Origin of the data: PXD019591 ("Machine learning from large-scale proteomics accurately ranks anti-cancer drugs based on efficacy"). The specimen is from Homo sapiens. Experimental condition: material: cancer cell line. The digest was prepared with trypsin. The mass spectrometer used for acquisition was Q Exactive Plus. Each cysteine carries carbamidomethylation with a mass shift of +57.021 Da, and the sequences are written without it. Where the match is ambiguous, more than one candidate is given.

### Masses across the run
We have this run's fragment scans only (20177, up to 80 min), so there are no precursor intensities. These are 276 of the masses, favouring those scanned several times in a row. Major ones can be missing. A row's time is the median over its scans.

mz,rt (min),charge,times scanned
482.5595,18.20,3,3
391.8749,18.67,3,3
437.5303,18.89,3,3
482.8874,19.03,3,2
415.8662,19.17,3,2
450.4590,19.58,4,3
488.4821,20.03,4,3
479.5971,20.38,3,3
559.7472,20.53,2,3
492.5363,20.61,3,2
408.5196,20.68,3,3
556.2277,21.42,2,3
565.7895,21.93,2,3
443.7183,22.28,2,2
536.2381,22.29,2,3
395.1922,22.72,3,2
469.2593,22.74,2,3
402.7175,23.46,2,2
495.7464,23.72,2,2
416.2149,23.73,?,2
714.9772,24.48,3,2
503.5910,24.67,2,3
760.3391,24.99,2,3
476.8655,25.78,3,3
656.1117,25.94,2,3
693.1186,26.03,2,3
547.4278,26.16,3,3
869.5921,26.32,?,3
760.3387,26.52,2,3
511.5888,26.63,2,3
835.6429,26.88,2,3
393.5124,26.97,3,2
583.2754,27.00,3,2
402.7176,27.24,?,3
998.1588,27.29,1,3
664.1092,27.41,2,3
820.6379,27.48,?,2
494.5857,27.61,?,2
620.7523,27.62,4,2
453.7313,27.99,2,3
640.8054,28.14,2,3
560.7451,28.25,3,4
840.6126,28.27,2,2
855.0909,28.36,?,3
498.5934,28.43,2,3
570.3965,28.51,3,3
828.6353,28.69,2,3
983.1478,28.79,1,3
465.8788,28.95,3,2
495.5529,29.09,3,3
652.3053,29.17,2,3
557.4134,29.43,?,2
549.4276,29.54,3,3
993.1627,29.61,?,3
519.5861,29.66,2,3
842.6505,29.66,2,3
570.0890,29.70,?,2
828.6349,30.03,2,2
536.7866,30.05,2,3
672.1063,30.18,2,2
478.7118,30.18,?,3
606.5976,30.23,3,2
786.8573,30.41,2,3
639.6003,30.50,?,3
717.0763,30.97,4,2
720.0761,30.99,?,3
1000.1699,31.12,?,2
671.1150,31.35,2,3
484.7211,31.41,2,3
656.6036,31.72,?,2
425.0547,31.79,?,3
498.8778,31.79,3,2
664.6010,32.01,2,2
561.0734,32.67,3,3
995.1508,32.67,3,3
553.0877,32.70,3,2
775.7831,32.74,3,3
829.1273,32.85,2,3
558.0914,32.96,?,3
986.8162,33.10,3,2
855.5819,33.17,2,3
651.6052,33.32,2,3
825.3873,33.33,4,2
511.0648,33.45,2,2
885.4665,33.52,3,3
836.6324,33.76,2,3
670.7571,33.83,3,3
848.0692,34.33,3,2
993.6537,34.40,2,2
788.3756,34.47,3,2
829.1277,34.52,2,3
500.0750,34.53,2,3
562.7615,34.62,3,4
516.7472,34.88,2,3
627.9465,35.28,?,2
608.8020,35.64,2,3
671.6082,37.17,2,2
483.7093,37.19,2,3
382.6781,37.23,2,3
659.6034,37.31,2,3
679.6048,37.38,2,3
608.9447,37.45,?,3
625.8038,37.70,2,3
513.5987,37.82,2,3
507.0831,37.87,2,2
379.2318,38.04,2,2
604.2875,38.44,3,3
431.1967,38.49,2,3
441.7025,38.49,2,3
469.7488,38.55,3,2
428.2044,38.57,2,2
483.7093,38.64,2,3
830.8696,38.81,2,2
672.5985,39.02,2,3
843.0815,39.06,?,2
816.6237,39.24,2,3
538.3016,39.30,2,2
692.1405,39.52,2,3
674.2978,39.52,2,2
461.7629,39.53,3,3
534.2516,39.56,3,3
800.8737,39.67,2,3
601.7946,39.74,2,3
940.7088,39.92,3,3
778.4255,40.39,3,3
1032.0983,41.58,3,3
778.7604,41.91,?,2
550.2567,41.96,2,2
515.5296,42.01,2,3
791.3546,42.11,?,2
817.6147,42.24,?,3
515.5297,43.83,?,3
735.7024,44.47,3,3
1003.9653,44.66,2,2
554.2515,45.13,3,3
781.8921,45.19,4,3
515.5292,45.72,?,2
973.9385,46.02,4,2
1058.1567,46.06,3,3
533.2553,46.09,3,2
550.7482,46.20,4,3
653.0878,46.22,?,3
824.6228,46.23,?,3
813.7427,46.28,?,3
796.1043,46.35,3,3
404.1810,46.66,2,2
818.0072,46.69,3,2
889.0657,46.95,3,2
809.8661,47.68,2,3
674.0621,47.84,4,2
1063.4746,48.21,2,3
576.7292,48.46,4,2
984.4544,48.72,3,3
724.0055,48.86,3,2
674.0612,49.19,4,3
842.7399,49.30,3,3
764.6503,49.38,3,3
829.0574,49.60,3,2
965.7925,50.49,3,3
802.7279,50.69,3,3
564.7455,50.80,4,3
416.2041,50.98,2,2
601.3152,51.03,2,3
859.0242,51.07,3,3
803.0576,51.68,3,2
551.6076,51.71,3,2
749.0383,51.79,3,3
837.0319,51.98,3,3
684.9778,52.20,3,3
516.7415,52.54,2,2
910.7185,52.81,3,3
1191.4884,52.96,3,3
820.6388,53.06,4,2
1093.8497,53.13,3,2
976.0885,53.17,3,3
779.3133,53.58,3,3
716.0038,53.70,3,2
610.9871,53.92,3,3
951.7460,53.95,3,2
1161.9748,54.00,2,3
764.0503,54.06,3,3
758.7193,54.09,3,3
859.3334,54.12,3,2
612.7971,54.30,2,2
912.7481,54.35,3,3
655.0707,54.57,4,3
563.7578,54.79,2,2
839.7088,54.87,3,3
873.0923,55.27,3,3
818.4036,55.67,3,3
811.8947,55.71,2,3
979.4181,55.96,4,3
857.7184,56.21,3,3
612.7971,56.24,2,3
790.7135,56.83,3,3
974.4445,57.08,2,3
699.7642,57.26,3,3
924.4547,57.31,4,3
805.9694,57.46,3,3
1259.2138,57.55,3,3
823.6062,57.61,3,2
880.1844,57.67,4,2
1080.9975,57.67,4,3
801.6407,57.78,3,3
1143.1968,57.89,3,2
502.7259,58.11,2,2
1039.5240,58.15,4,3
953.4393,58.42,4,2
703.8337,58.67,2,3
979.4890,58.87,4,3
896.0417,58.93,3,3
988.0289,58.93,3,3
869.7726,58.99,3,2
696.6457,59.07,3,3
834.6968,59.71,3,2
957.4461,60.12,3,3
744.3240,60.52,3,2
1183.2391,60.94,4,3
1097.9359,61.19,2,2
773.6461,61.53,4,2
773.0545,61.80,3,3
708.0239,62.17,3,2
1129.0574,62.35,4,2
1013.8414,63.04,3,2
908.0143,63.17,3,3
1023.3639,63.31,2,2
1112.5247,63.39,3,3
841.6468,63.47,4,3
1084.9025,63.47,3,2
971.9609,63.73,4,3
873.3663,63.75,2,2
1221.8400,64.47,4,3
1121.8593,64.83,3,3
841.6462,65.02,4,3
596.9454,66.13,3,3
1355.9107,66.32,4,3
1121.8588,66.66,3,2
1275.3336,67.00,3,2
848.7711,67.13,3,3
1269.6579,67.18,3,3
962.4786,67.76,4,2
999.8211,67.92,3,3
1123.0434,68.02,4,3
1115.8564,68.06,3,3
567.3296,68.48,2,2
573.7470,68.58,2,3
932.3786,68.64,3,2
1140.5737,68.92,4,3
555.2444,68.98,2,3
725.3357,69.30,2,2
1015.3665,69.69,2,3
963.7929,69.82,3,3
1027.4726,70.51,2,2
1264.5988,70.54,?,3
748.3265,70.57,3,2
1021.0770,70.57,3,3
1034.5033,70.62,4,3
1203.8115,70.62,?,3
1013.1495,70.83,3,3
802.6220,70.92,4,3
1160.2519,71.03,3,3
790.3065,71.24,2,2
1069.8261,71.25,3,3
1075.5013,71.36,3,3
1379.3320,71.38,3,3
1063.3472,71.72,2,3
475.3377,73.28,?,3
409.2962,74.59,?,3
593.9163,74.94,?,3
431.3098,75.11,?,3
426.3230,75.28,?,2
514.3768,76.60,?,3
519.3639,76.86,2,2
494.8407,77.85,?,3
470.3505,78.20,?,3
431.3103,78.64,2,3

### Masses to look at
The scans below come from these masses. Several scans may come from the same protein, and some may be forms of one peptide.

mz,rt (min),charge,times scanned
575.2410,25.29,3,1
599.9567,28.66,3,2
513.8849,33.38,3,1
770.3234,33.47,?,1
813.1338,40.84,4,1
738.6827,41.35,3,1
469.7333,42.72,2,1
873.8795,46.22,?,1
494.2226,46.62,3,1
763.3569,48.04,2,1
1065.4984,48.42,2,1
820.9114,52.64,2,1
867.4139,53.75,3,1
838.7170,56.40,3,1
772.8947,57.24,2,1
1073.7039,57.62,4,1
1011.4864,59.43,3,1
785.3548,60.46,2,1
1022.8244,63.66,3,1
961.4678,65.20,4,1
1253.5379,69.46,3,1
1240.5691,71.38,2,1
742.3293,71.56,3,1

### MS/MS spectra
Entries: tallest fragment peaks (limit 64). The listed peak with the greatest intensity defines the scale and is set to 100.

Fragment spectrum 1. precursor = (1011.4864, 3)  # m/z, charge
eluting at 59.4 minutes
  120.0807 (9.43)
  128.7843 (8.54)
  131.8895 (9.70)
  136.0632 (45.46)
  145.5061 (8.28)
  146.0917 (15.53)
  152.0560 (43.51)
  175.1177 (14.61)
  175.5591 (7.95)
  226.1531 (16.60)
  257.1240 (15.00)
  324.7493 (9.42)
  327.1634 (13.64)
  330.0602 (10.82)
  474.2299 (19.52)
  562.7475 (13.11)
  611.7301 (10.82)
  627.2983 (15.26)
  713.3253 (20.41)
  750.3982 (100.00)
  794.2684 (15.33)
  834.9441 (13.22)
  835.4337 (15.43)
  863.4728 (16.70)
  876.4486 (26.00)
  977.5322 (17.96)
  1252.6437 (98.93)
Identified fragments: y1 +R at 175.12 | y6 at 750.40 | y7 +L at 863.47 | y8 +N at 977.53 | y11 +GFA at 1252.64 | y15++ at 834.94 | b2 +QQ at 257.12 | y16-H3PO4++ at 876.45 | b6-NH3 at 713.33 | int. QPT at 327.16 | int. PTQF at 474.23 | imm(F) at 120.08
Top candidate: QQPTQFINPET(ph)PGYVGFANLPNQVHR, probability 90%

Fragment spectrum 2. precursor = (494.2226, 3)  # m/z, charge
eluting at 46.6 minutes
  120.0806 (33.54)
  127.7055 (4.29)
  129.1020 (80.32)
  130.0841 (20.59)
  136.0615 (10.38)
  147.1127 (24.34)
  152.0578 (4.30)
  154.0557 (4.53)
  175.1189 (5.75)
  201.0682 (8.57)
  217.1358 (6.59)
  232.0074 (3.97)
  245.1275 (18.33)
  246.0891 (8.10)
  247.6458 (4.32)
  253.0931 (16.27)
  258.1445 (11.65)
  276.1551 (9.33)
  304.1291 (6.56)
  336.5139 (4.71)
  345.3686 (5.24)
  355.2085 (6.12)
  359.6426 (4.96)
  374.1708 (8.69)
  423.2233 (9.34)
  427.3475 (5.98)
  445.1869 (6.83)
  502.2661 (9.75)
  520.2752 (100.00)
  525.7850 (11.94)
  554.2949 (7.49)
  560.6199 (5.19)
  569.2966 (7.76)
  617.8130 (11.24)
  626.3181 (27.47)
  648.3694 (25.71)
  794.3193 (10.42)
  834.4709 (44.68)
Identified fragments: y1 +K at 147.11 | y2 +E at 276.16 | y3 +F at 423.22 | y4 +P at 520.28 | y5 +K at 648.37 | y7 +SV at 834.47 | b2 +MN at 246.09 | y1-H2O at 129.10 | y1-NH3 at 130.08 | y2-H2O at 258.14 | y4-H2O at 502.27 | y9-H3PO4++ at 525.79 | y10-H3PO4++ at 569.30 | y11-H3PO4++ at 626.32 | int. PF at 245.13 | int. PFE at 374.17 | imm(F) at 120.08
Top candidate: MNSS(ph)FSVKPFEK, probability 70%; alternatively MNS(ph)SFSVKPFEK, probability 25%
Same sequence; the site is what is uncertain.

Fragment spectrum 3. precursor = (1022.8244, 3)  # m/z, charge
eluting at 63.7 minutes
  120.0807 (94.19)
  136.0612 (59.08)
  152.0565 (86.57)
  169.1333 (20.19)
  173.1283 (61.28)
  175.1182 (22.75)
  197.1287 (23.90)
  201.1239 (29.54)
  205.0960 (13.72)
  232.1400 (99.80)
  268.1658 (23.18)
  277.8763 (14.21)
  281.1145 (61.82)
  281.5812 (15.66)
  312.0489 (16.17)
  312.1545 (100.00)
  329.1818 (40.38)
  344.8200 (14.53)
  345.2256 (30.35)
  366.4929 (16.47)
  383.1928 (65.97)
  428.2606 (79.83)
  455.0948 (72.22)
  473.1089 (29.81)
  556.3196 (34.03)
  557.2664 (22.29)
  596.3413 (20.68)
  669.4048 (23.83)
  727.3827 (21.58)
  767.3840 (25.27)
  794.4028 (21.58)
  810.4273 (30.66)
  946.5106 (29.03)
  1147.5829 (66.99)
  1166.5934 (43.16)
Identified fragments: y1 +R at 175.12 | y2 +G at 232.14 | y3 +L at 345.23 | y6 +IQT(ph) at 767.38 | b2 +TV at 201.12 | b3 +Q at 329.18 | b6 +PVA at 596.34 | b7 +M at 727.38 | b12 at 1166.59 | y4-H3PO4 at 428.26 | y5-H3PO4 at 556.32 | y6-H3PO4 at 669.40 | y8-H3PO4 at 946.51 | y10-H3PO4 at 1147.58 | b3-NH3 at 312.15 | a2 at 173.13 | int. PV-CO at 169.13 | int. PV at 197.13 | int. PVA at 268.17 | int. PDGL at 383.19
Top candidate: TVQPVAMGPDGLPVDASSVSNNYIQT(ph)LGR, probability 90%

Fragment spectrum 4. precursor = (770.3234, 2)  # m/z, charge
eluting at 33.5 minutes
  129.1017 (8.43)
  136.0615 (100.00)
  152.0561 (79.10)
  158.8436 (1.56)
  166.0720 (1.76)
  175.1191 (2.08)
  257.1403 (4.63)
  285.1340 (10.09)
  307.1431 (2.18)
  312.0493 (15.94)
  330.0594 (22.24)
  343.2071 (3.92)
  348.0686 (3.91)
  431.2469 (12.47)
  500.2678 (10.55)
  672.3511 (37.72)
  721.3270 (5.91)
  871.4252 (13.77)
Identified fragments: y1 +R at 175.12 | y3 +PA at 343.21 | b2 +HF at 285.13 | a2 at 257.14 | parent-H3PO4++ at 721.33
Top candidate: HFEASCGQLS(ph)PAR, probability 60%; alternatively HFEAS(ph)CGQLSPAR, probability 30%
Same sequence; the site is what is uncertain.

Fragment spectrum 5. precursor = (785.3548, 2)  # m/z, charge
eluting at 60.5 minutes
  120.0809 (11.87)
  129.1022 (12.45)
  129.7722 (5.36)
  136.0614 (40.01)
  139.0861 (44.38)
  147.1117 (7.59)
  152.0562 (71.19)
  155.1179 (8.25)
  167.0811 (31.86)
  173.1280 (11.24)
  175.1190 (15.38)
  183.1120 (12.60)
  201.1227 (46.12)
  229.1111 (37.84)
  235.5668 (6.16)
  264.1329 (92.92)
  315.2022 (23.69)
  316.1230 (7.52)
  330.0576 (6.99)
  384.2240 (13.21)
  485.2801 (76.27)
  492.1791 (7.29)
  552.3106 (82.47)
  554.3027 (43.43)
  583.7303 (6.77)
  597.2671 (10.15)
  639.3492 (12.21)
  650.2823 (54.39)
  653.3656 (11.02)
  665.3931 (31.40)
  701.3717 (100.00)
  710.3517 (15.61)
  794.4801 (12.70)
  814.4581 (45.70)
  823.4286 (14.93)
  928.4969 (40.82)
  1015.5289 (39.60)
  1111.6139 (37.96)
Identified fragments: nothing assigned
Top candidate: none found

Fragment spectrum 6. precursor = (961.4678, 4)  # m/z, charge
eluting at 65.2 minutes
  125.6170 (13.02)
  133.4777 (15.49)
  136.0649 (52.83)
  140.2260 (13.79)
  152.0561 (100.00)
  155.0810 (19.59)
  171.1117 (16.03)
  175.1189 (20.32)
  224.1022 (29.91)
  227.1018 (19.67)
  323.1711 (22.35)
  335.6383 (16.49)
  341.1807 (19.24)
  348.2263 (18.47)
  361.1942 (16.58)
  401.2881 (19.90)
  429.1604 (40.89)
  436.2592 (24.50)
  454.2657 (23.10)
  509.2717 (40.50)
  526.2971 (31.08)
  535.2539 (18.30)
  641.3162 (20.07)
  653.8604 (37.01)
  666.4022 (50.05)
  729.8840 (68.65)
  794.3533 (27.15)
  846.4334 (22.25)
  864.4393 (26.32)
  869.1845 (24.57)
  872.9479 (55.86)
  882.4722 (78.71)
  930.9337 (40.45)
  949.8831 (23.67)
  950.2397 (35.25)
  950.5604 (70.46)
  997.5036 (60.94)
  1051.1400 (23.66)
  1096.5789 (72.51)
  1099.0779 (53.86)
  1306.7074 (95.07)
Identified fragments: y1 +R at 175.12 | y3 +LL at 401.29 | y5 +HQ at 666.40 | y7 +TD at 882.47 | y8 +D at 997.50 | y9 +V at 1096.58 | y11 +PI at 1306.71 | y11++ at 653.86 | b2 +GI at 171.11 | b5 +QNI at 526.30 | b6 +D at 641.32 | b5-NH3 at 509.27 | int. PGSV at 341.18 | int. DPES at 429.16 | int. PGSVL at 454.27
Top candidate: GIQNIDPESDPYVT(ph)PGSVLGGTATSPIVDTDHQLLR, probability 25%; alternatively GIQNIDPESDPYVTPGSVLGGT(ph)ATSPIVDTDHQLLR, probability 15%; alternatively GIQNIDPESDPYVTPGSVLGGTATS(ph)PIVDTDHQLLR, probability 15%; alternatively GIQNIDPESDPYVTPGS(ph)VLGGTATSPIVDTDHQLLR, probability 10%
Same sequence; the site is what is uncertain.

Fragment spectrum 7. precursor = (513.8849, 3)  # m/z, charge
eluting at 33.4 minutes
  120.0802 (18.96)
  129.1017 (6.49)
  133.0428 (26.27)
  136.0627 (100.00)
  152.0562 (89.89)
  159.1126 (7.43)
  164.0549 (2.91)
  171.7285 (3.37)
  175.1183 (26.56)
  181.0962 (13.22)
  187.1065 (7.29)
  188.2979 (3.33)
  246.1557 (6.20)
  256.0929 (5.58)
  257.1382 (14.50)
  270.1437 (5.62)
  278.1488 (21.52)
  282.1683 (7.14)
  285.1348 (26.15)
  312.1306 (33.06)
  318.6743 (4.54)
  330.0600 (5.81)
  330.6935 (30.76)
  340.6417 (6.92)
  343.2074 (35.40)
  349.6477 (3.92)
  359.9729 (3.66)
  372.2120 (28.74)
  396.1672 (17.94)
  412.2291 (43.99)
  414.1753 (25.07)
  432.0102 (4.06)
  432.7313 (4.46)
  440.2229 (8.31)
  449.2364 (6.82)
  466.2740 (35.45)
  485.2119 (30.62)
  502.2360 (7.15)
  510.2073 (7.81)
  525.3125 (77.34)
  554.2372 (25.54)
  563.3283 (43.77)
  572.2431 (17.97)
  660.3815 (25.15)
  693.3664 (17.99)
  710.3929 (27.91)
Identified fragments: y1 +R at 175.12 | y2 +A at 246.16 | y3 +P at 343.21 | y4 +S(ph) at 510.21 | b2 +HF at 285.13 | b3 +E at 414.18 | b4 +A at 485.21 | b5 +S at 572.24 | y4-H3PO4 at 412.23 | y5-H3PO4 at 525.31 | y7-H3PO4 at 710.39 | b3-H2O at 396.17 | b5-H2O at 554.24 | a2 at 257.14 | imm(F) at 120.08 | imm(C(cam)) at 133.04
Top candidate: HFEASCGQLS(ph)PAR, probability 99%

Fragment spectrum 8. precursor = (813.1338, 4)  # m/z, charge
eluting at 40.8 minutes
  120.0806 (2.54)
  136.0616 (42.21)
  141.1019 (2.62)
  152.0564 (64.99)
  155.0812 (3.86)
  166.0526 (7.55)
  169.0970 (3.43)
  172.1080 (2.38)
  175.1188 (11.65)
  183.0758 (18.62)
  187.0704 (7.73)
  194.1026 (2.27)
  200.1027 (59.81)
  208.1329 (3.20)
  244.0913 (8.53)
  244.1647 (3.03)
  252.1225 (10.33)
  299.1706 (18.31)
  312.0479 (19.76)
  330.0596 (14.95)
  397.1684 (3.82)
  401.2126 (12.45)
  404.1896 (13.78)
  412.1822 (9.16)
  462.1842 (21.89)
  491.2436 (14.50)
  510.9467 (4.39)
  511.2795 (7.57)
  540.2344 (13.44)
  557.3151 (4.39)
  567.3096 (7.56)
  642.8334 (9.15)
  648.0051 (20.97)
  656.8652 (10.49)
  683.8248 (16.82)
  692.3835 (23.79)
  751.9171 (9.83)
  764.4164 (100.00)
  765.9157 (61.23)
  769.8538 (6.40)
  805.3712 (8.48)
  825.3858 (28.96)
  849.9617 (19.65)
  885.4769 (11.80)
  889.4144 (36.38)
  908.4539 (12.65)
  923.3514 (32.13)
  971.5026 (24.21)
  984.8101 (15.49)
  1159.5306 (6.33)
Identified fragments: y1 +R at 175.12 | y3 +PE at 401.21 | y9 at 923.35 | y9++ at 462.18 | b13++ at 656.87 | b14++ +A at 692.38 | b15++ +F at 765.92 | b15+++ at 510.95 | b17++ +PA at 849.96 | b18++ +A at 885.48 | b20++ +GD at 971.50 | b20+++ at 648.01 | y9-H3PO4 at 825.39 | int. AGA at 200.10 | int. AGD at 244.09 | int. AQV at 299.17 | int. PAAGD at 412.18 | imm(F) at 120.08 | b15+++ 13C at 511.28
Top candidate: RAQVLATIHGHAGAFPAAGDAGEGAPGGGSS(ph)PER, probability 75%; alternatively RAQVLATIHGHAGAFPAAGDAGEGAPGGGS(ph)SPER, probability 15%
Same sequence; the site is what is uncertain.

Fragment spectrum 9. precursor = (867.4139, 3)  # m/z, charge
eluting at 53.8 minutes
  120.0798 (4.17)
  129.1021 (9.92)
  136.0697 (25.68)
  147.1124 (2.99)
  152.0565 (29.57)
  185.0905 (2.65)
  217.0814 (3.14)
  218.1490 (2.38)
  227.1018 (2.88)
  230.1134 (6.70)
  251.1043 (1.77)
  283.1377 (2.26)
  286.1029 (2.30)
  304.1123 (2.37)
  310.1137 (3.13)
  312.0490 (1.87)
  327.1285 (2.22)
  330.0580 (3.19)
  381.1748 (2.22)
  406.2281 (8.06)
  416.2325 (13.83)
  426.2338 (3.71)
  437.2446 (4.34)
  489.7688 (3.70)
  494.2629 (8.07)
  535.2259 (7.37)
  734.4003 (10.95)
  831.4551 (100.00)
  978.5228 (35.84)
Identified fragments: y1 +K at 147.11 | y2 +A at 218.15 | y4 +ST at 406.23 | y7 +SLQ at 734.40 | y8 +P at 831.46 | y8++ at 416.23 | y9 +F at 978.52 | y9++ at 489.77 | b2 +KT(ph) at 310.11 | b4 +PQ at 535.23 | y1-H2O at 129.10 | b4-H3PO4 at 437.24 | int. PS at 185.09 | int. DT at 217.08 | int. PE at 227.10 | int. TQ at 230.11 | int. YS at 251.10 | int. PQG at 283.14 | int. SDT-H2O at 286.10 | int. SDT at 304.11 | int. GPPE at 381.17 | int. PSLQ at 426.23 | imm(F) at 120.08
Top candidate: KT(ph)PQGPPEIYSDTQFPSLQSTAK, probability 90%

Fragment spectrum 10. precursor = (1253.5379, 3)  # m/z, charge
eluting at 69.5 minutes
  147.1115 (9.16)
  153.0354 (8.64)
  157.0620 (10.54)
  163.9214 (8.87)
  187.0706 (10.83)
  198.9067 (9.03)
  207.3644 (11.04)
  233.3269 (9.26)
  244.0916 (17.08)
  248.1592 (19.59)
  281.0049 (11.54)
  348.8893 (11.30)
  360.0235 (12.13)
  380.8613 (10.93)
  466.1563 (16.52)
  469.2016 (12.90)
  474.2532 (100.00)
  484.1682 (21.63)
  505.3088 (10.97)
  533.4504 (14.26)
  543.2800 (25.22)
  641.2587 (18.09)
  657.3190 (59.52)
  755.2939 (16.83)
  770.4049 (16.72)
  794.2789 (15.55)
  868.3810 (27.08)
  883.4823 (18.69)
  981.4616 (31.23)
Identified fragments: y1 +K at 147.11 | y2 +T at 248.16 | y4 +PE at 474.25 | y6 +NS(ph) at 755.29 | y7 +L at 868.38 | y8 +L at 981.46 | y5-H3PO4 at 543.28 | y6-H3PO4 at 657.32 | y7-H3PO4 at 770.40 | y8-H3PO4 at 883.48 | b5-H2O at 484.17 | int. EG at 187.07 | int. GEG at 244.09
Top candidate: EEGEGMETTDTESVSSASTYTQSLEQLLNS(ph)PETK, probability 60%

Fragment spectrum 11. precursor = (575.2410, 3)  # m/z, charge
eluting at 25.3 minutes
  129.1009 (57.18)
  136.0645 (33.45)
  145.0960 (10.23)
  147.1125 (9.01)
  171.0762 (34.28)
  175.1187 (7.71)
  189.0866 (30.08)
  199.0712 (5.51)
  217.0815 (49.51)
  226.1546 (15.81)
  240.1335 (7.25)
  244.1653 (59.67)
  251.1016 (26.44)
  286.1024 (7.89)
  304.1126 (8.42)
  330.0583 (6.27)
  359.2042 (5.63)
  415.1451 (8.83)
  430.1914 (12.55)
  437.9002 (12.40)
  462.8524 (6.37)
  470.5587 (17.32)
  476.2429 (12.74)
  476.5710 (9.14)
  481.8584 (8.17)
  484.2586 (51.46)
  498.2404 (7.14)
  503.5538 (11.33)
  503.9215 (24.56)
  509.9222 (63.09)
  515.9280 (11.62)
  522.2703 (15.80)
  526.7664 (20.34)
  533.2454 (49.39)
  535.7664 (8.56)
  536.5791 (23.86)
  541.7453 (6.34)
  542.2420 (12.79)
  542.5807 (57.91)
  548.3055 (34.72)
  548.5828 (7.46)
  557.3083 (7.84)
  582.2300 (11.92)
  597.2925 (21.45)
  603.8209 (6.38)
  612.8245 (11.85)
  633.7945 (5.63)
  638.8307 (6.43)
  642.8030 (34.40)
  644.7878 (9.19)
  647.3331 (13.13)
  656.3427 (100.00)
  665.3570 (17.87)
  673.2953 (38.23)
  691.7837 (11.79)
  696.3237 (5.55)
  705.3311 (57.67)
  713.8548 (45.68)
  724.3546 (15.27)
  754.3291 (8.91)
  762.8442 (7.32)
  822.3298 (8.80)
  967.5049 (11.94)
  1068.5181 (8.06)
Identified fragments: y1 +K at 147.11 | y2 +P at 244.17 | y9++ at 582.23 | b2 +TD at 217.08 | b3 +S at 304.11 | y1-H2O at 129.10 | y2-H2O at 226.15 | y9-H3PO4++ at 533.25 | y10-H3PO4++ at 597.29 | y12-H3PO4++ at 705.33 | y13-H3PO4++ at 762.84 | b2-H2O at 199.07 | b3-H2O at 286.10 | b4-H2O at 415.15 | b12-H3PO4++ at 691.78 | a2 at 189.09 | parent-H3PO4+++ at 542.58
Top candidate: TDSEKPFRGS(ph)QS(ph)PK, probability 99%

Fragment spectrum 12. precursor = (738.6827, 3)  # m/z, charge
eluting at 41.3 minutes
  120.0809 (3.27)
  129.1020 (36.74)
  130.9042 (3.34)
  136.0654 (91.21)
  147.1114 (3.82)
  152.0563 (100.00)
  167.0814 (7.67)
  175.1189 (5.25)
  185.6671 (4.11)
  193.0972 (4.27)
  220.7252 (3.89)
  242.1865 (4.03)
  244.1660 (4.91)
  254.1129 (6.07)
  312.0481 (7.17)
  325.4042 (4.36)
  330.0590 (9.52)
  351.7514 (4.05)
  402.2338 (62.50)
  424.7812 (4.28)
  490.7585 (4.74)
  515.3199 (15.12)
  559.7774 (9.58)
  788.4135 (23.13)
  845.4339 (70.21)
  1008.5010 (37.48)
Identified fragments: y1 +K at 147.11 | y4 +PSA at 402.23 | y5 +L at 515.32 | y8 +GSE at 788.41 | y9 +G at 845.43 | y10 +Y at 1008.50 | b2 +IK at 242.19 | y1-H2O at 129.10 | y11-H2O++ at 559.78 | b9-H3PO4++ at 490.76
Top candidate: IKEEQVS(ph)PSQYGGSELPSAK, probability 85%; alternatively IKEEQVSPS(ph)QYGGSELPSAK, probability 5%
Same sequence; the site is what is uncertain.

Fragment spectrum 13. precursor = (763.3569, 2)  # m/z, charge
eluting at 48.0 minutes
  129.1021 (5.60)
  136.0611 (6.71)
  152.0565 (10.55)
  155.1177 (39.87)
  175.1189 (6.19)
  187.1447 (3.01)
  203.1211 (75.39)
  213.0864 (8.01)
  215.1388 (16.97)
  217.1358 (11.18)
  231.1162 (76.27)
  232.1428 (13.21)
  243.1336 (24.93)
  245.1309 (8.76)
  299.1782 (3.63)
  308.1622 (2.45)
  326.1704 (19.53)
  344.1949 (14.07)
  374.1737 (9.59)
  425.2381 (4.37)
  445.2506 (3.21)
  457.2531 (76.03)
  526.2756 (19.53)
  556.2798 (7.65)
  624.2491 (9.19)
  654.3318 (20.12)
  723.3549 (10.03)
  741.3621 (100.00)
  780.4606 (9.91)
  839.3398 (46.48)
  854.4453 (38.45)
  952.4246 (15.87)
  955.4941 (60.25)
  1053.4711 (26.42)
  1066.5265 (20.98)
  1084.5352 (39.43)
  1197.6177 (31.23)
Identified fragments: y1 +R at 175.12 | y2 +G at 232.14 | y4 +PQ at 457.25 | y5 +S(ph) at 624.25 | y7 +SQ at 839.34 | y8 +L at 952.42 | y9 +T at 1053.47 | b2 +VM at 231.12 | y5-H3PO4 at 526.28 | y6-H3PO4 at 654.33 | y7-H3PO4 at 741.36 | y8-H3PO4 at 854.45 | y9-H3PO4 at 955.49 | y10-H3PO4 at 1084.54 | y11-H3PO4 at 1197.62 | b5-H2O at 556.28 | a2 at 203.12 | int. TL-CO at 187.14 | int. TL at 215.14 | int. ML-CO at 217.14 | int. LE at 243.13 | int. ML at 245.13 | int. MLE at 374.17
Top candidate: VMLETLSQS(ph)PQGR, probability 99%

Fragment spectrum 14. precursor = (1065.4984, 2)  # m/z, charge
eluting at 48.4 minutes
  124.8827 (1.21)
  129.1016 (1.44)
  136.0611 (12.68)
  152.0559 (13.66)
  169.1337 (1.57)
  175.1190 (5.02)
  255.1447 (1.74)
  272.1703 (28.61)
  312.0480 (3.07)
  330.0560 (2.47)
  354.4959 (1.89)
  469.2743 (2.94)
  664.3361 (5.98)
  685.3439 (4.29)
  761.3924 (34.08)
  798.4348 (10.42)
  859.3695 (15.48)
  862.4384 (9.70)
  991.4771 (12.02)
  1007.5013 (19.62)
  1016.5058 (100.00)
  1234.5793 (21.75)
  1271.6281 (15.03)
Identified fragments: y1 +R at 175.12 | y2 +P at 272.17 | y7 at 859.37 | b5 at 469.27 | b7 +SE at 685.34 | b8 +I at 798.43 | b12 at 1271.63 | y6-H3PO4 at 664.34 | y7-H3PO4 at 761.39 | y8-H3PO4 at 862.44 | y9-H3PO4 at 991.48 | y11-H3PO4 at 1234.58 | b3-H2O at 255.14 | parent-H3PO4++ at 1016.51
Top candidate: KGSPVSEIGWETPPPES(ph)PR, probability 99%

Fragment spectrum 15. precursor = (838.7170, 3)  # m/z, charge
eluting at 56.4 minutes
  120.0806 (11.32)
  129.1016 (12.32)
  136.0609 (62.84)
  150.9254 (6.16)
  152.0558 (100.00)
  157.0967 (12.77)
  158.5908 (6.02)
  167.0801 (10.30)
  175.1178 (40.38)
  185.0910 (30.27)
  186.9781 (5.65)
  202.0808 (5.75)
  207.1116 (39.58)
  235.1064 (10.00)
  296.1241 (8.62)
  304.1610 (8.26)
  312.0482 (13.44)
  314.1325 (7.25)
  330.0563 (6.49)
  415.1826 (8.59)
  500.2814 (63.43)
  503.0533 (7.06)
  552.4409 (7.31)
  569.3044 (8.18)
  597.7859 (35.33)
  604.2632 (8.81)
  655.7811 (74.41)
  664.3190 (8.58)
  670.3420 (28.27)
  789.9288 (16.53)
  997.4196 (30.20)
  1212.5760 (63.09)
Identified fragments: y1 +R at 175.12 | y2 +E at 304.16 | y4 +PV at 500.28 | y8 at 997.42 | y11++ +PSE at 655.78 | b2 +SF at 235.11 | y5-H3PO4 at 569.30 | y6-H3PO4 at 670.34 | y11-H3PO4 at 1212.58 | a2 at 207.11 | int. GV-CO at 129.10 | int. GV at 157.10 | int. SP-H2O at 167.08 | int. SP at 185.09 | int. NS at 202.08 | int. PSE-H2O at 296.12 | int. PSE at 314.13 | int. PSET at 415.18 | imm(F) at 120.08
Top candidate: SFNSDSPSIIGVPSETQTS(ph)PVER, probability 85%

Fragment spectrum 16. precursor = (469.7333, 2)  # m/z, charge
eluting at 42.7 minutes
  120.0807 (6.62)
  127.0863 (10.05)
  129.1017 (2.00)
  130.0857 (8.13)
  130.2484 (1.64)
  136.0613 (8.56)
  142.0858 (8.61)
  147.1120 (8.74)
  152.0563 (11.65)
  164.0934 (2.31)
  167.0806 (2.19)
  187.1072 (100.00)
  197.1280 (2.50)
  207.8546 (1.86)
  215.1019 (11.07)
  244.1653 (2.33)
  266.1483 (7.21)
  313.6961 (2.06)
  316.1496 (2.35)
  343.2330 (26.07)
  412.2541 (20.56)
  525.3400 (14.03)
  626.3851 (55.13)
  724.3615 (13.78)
Identified fragments: y1 +K at 147.11 | y3 +PV at 343.23 | y6 +TLS(ph) at 724.36 | b2 +DV at 215.10 | b3 +T at 316.15 | y1-H2O at 129.10 | y1-NH3 at 130.09 | y4-H3PO4 at 412.25 | y5-H3PO4 at 525.34 | y6-H3PO4 at 626.39 | y6-H3PO4++ at 313.70 | a2 at 187.11 | int. PV at 197.13
Top candidate: DVTLS(ph)PVK, probability 99%

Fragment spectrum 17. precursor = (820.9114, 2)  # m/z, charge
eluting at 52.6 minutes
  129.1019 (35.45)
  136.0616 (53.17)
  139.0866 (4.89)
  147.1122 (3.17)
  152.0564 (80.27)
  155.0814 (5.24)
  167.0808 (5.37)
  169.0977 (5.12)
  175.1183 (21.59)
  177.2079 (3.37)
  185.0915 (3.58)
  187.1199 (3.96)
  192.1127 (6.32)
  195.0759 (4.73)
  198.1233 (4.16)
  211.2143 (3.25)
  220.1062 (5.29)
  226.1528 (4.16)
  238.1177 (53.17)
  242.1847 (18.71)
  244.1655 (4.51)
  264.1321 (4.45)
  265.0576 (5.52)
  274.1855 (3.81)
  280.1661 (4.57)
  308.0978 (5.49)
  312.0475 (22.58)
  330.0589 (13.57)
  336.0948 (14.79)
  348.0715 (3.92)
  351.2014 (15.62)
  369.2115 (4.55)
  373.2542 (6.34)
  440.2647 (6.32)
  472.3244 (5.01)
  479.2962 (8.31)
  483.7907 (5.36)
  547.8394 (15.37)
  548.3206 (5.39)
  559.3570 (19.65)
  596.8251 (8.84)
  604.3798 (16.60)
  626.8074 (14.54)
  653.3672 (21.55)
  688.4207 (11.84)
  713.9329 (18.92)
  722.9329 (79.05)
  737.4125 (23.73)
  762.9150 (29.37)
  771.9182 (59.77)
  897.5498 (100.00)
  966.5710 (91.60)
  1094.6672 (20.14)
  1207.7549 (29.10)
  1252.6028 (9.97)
Identified fragments: y1 +R at 175.12 | y2 +V at 274.19 | y3 +V at 373.25 | y4 +V at 472.32 | y5 +S at 559.36 | y8 +PLQ at 897.55 | y10++ +KS(ph) at 596.83 | y11++ +L at 653.37 | y13++ +PA at 737.41 | b2 +S(ph)P at 265.06 | b3 +A at 336.09 | y9-H3PO4 at 966.57 | y9-H3PO4++ at 483.79 | y10-H3PO4 at 1094.67 | y10-H3PO4++ at 547.84 | y11-H3PO4 at 1207.75 | y11-H3PO4++ at 604.38 | y13-H3PO4++ at 688.42 | b2-H3PO4 at 167.08 | b3-H3PO4 at 238.12 | b4-H3PO4 at 351.20 | b5-H3PO4 at 479.30 | a3 at 308.10 | parent-H3PO4++ at 771.92 | int. PA at 169.10 | int. LK at 242.18
Top candidate: S(ph)PALKS(ph)PLQSVVVR, probability 99%

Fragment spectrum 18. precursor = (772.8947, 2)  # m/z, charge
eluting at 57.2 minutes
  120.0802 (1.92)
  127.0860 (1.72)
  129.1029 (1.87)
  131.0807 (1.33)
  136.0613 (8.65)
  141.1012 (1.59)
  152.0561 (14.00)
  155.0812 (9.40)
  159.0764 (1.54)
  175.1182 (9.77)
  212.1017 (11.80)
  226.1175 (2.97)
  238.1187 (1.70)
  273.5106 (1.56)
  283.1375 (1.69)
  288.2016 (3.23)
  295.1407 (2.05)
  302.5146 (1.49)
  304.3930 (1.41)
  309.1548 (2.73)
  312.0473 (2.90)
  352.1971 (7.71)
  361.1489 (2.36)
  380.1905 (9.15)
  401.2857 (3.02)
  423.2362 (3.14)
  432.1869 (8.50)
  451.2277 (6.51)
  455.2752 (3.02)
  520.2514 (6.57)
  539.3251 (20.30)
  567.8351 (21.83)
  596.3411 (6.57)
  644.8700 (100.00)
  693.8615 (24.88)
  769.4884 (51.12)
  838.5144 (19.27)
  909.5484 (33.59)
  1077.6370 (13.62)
Identified fragments: y1 +R at 175.12 | y2 +L at 288.20 | y3 +L at 401.29 | y7 at 769.49 | y14++ at 693.86 | b2 +SA at 159.08 | y8-H3PO4 at 838.51 | y9-H3PO4 at 909.55 | y9-H3PO4++ at 455.28 | y11-H3PO4 at 1077.64 | y11-H3PO4++ at 539.33 | y12-H3PO4++ at 567.84 | y13-H3PO4++ at 596.34 | y14-H3PO4++ at 644.87 | b3-H2O at 238.12 | b4-H2O at 295.14 | b7-H2O at 520.25 | a2 at 131.08 | int. PG-CO at 127.09 | int. PG at 155.08 | int. PGG at 212.10 | int. APG at 226.12 | int. APGG at 283.14 | int. PGGP at 309.15 | int. PGGPA at 380.19 | int. PGGPAA at 451.23
Top candidate: SAPGGPAAS(ph)PSALLLR, probability 99%

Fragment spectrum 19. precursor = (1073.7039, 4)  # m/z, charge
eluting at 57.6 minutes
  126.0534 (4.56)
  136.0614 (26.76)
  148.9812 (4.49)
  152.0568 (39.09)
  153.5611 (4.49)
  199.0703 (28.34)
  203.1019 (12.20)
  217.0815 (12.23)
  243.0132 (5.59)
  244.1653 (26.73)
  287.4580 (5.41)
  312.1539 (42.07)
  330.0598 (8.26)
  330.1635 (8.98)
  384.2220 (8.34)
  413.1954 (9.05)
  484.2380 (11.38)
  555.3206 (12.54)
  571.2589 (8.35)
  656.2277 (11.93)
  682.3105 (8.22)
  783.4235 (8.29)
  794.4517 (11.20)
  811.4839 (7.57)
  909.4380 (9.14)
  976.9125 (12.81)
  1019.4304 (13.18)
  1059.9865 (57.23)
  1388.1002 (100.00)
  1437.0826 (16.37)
Identified fragments: y2 +PK at 244.17 | y6 at 682.31 | y8 +NL at 909.44 | y25++ at 1437.08 | b2 +ES at 217.08 | b3 +L at 330.16 | y4-H3PO4 at 384.22 | y25-H3PO4++ at 1388.10 | b2-H2O at 199.07 | b3-H2O at 312.15 | b5-H2O at 484.24 | int. PGPCED at 656.23
Top candidate: ESLATSEMSAFHQPGPCEDPSCLTHGDYYDNLSLAS(ph)PK, probability 55%

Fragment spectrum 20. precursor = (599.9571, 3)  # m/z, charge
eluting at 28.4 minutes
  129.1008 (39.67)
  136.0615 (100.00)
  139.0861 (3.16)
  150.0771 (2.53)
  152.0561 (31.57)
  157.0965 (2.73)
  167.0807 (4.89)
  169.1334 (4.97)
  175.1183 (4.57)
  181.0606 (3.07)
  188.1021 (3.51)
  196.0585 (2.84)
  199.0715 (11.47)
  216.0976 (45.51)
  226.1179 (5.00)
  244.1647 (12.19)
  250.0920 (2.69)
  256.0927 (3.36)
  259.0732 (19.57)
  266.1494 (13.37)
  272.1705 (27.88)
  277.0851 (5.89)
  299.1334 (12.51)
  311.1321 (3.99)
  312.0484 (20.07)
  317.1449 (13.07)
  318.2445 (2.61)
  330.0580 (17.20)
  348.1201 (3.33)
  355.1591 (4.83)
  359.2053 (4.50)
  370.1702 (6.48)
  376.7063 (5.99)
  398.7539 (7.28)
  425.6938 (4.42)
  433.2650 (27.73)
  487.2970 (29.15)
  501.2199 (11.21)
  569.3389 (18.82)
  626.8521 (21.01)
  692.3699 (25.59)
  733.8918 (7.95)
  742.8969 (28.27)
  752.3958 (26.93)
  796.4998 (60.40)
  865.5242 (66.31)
Identified fragments: nothing assigned
Top candidate: unidentified

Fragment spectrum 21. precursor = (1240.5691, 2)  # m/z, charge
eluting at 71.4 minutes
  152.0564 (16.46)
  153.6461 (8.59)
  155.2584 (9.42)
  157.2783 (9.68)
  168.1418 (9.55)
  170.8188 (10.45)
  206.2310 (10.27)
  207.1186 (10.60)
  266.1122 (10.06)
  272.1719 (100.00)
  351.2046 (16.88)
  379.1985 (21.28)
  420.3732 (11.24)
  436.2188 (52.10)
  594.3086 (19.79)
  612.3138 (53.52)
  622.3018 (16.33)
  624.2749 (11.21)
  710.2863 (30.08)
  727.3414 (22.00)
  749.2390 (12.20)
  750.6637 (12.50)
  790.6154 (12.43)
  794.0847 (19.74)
Identified fragments: y2 +PR at 272.17 | y6 at 710.29 | b7 at 727.34 | y6-H3PO4 at 612.31 | b3-H2O at 266.11 | b4-H2O at 379.20 | b5-H2O at 436.22 | b6-H2O at 622.30
Top candidate: EGPLGWSSDGSLGSVLLDSPSS(ph)PR, probability 55%

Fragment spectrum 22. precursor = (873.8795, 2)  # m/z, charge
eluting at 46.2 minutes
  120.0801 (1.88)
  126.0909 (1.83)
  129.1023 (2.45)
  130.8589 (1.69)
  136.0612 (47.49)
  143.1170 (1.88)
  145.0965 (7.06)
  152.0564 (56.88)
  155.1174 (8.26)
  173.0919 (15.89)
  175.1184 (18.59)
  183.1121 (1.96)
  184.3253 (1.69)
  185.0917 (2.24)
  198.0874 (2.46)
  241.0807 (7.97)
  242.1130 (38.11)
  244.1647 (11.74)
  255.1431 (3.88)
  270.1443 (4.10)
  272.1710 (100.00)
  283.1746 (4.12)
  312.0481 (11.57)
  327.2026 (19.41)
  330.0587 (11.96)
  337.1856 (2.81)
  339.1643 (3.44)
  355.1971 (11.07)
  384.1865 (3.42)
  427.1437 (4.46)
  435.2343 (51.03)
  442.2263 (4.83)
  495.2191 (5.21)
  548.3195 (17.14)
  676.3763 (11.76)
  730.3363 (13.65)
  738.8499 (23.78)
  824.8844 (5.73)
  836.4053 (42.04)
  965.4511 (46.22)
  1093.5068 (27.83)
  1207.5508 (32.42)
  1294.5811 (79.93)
Identified fragments: y1 +R at 175.12 | y2 +P at 272.17 | y3 +Y at 435.23 | y4 +L at 548.32 | y5 +Q at 676.38 | y6 +C at 836.41 | y7 +E at 965.45 | y8 +Q at 1093.51 | y9 +N at 1207.55 | y10 +S at 1294.58 | b2 +TA at 173.09 | y2-NH3 at 255.14 | y12-H3PO4++ at 738.85 | b3-H3PO4 at 242.11 | b4-H3PO4 at 355.20 | b5-H3PO4 at 442.23 | a2 at 145.10 | parent-H3PO4++ at 824.88
Top candidate: TAS(ph)LSNQECQLYPR, probability 99%

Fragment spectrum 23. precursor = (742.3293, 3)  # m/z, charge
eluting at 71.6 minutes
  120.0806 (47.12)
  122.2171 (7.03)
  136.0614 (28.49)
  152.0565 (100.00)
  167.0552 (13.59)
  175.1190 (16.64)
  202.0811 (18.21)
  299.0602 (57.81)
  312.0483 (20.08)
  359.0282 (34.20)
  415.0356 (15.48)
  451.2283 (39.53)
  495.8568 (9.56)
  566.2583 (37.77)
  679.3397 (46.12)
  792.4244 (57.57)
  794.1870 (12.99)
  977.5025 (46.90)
Identified fragments: y1 +R at 175.12 | y3 +FE at 451.23 | y4 +D at 566.26 | y5 +L at 679.34 | y6 +L at 792.42 | y8 +GQ at 977.50 | b2 +SN at 202.08 | imm(F) at 120.08
Top candidate: SNIS(ph)PNFNFM(ox)GQLLDFER, probability 90%

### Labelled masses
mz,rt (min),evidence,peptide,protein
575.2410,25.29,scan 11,TDSEKPFRGS(ph)QS(ph)PK,THRAP3
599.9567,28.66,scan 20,not assigned,-
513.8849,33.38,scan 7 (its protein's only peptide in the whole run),HFEASCGQLS(ph)PAR,TEPSIN (rests on one peptide)
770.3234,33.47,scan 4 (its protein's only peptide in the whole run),HFEASCGQLS(ph)PAR (site uncertain),TEPSIN (rests on one peptide)
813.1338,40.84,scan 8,RAQVLATIHGHAGAFPAAGDAGEGAPGGGSS(ph)PER (site uncertain),PROSER2
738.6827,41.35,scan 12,IKEEQVS(ph)PSQYGGSELPSAK (site uncertain),ZBTB46
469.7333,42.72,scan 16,DVTLS(ph)PVK,BOD1L1
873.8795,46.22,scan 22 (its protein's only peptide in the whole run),TAS(ph)LSNQECQLYPR,SNURF (rests on one peptide)
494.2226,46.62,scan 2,MNSS(ph)FSVKPFEK (site uncertain),DENND4A
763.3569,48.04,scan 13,VMLETLSQS(ph)PQGR,PCBP1
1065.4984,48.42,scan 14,KGSPVSEIGWETPPPES(ph)PR,SNTB1
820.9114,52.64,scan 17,S(ph)PALKS(ph)PLQSVVVR,THRAP3
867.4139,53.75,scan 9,KT(ph)PQGPPEIYSDTQFPSLQSTAK,CDV3
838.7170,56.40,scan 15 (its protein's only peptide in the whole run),SFNSDSPSIIGVPSETQTS(ph)PVER,KIAA1958 (rests on one peptide)
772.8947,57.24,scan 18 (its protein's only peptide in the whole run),SAPGGPAAS(ph)PSALLLR,TRIM71 (rests on one peptide)
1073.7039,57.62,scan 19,ESLATSEMSAFHQPGPCEDPSCLTHGDYYDNLSLAS(ph)PK (uncertain),"LIMD1, if the peptide is right"
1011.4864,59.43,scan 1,QQPTQFINPET(ph)PGYVGFANLPNQVHR,SEPTIN2
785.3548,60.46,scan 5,not assigned,-
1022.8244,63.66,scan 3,TVQPVAMGPDGLPVDASSVSNNYIQT(ph)LGR,CTNND1
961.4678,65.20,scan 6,GIQNIDPESDPYVT(ph)PGSVLGGTATSPIVDTDHQLLR (only a guess),"TNRC6B, if the peptide is right"
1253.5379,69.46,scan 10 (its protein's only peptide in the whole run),EEGEGMETTDTESVSSASTYTQSLEQLLNS(ph)PETK (uncertain),"GCC2, if the peptide is right (rests on one peptide)"
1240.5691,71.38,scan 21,EGPLGWSSDGSLGSVLLDSPSS(ph)PR (uncertain),"LIMD1, if the peptide is right"
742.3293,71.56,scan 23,SNIS(ph)PNFNFM(ox)GQLLDFER,DUSP9 (or a close relative)

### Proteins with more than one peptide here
- Scans 11 and 17: 2 peptides of Thyroid hormone receptor-associated protein 3 (THRAP3, Q9Y2W1). These scans cover residues 248-261 and 397-410 of its 955 residues.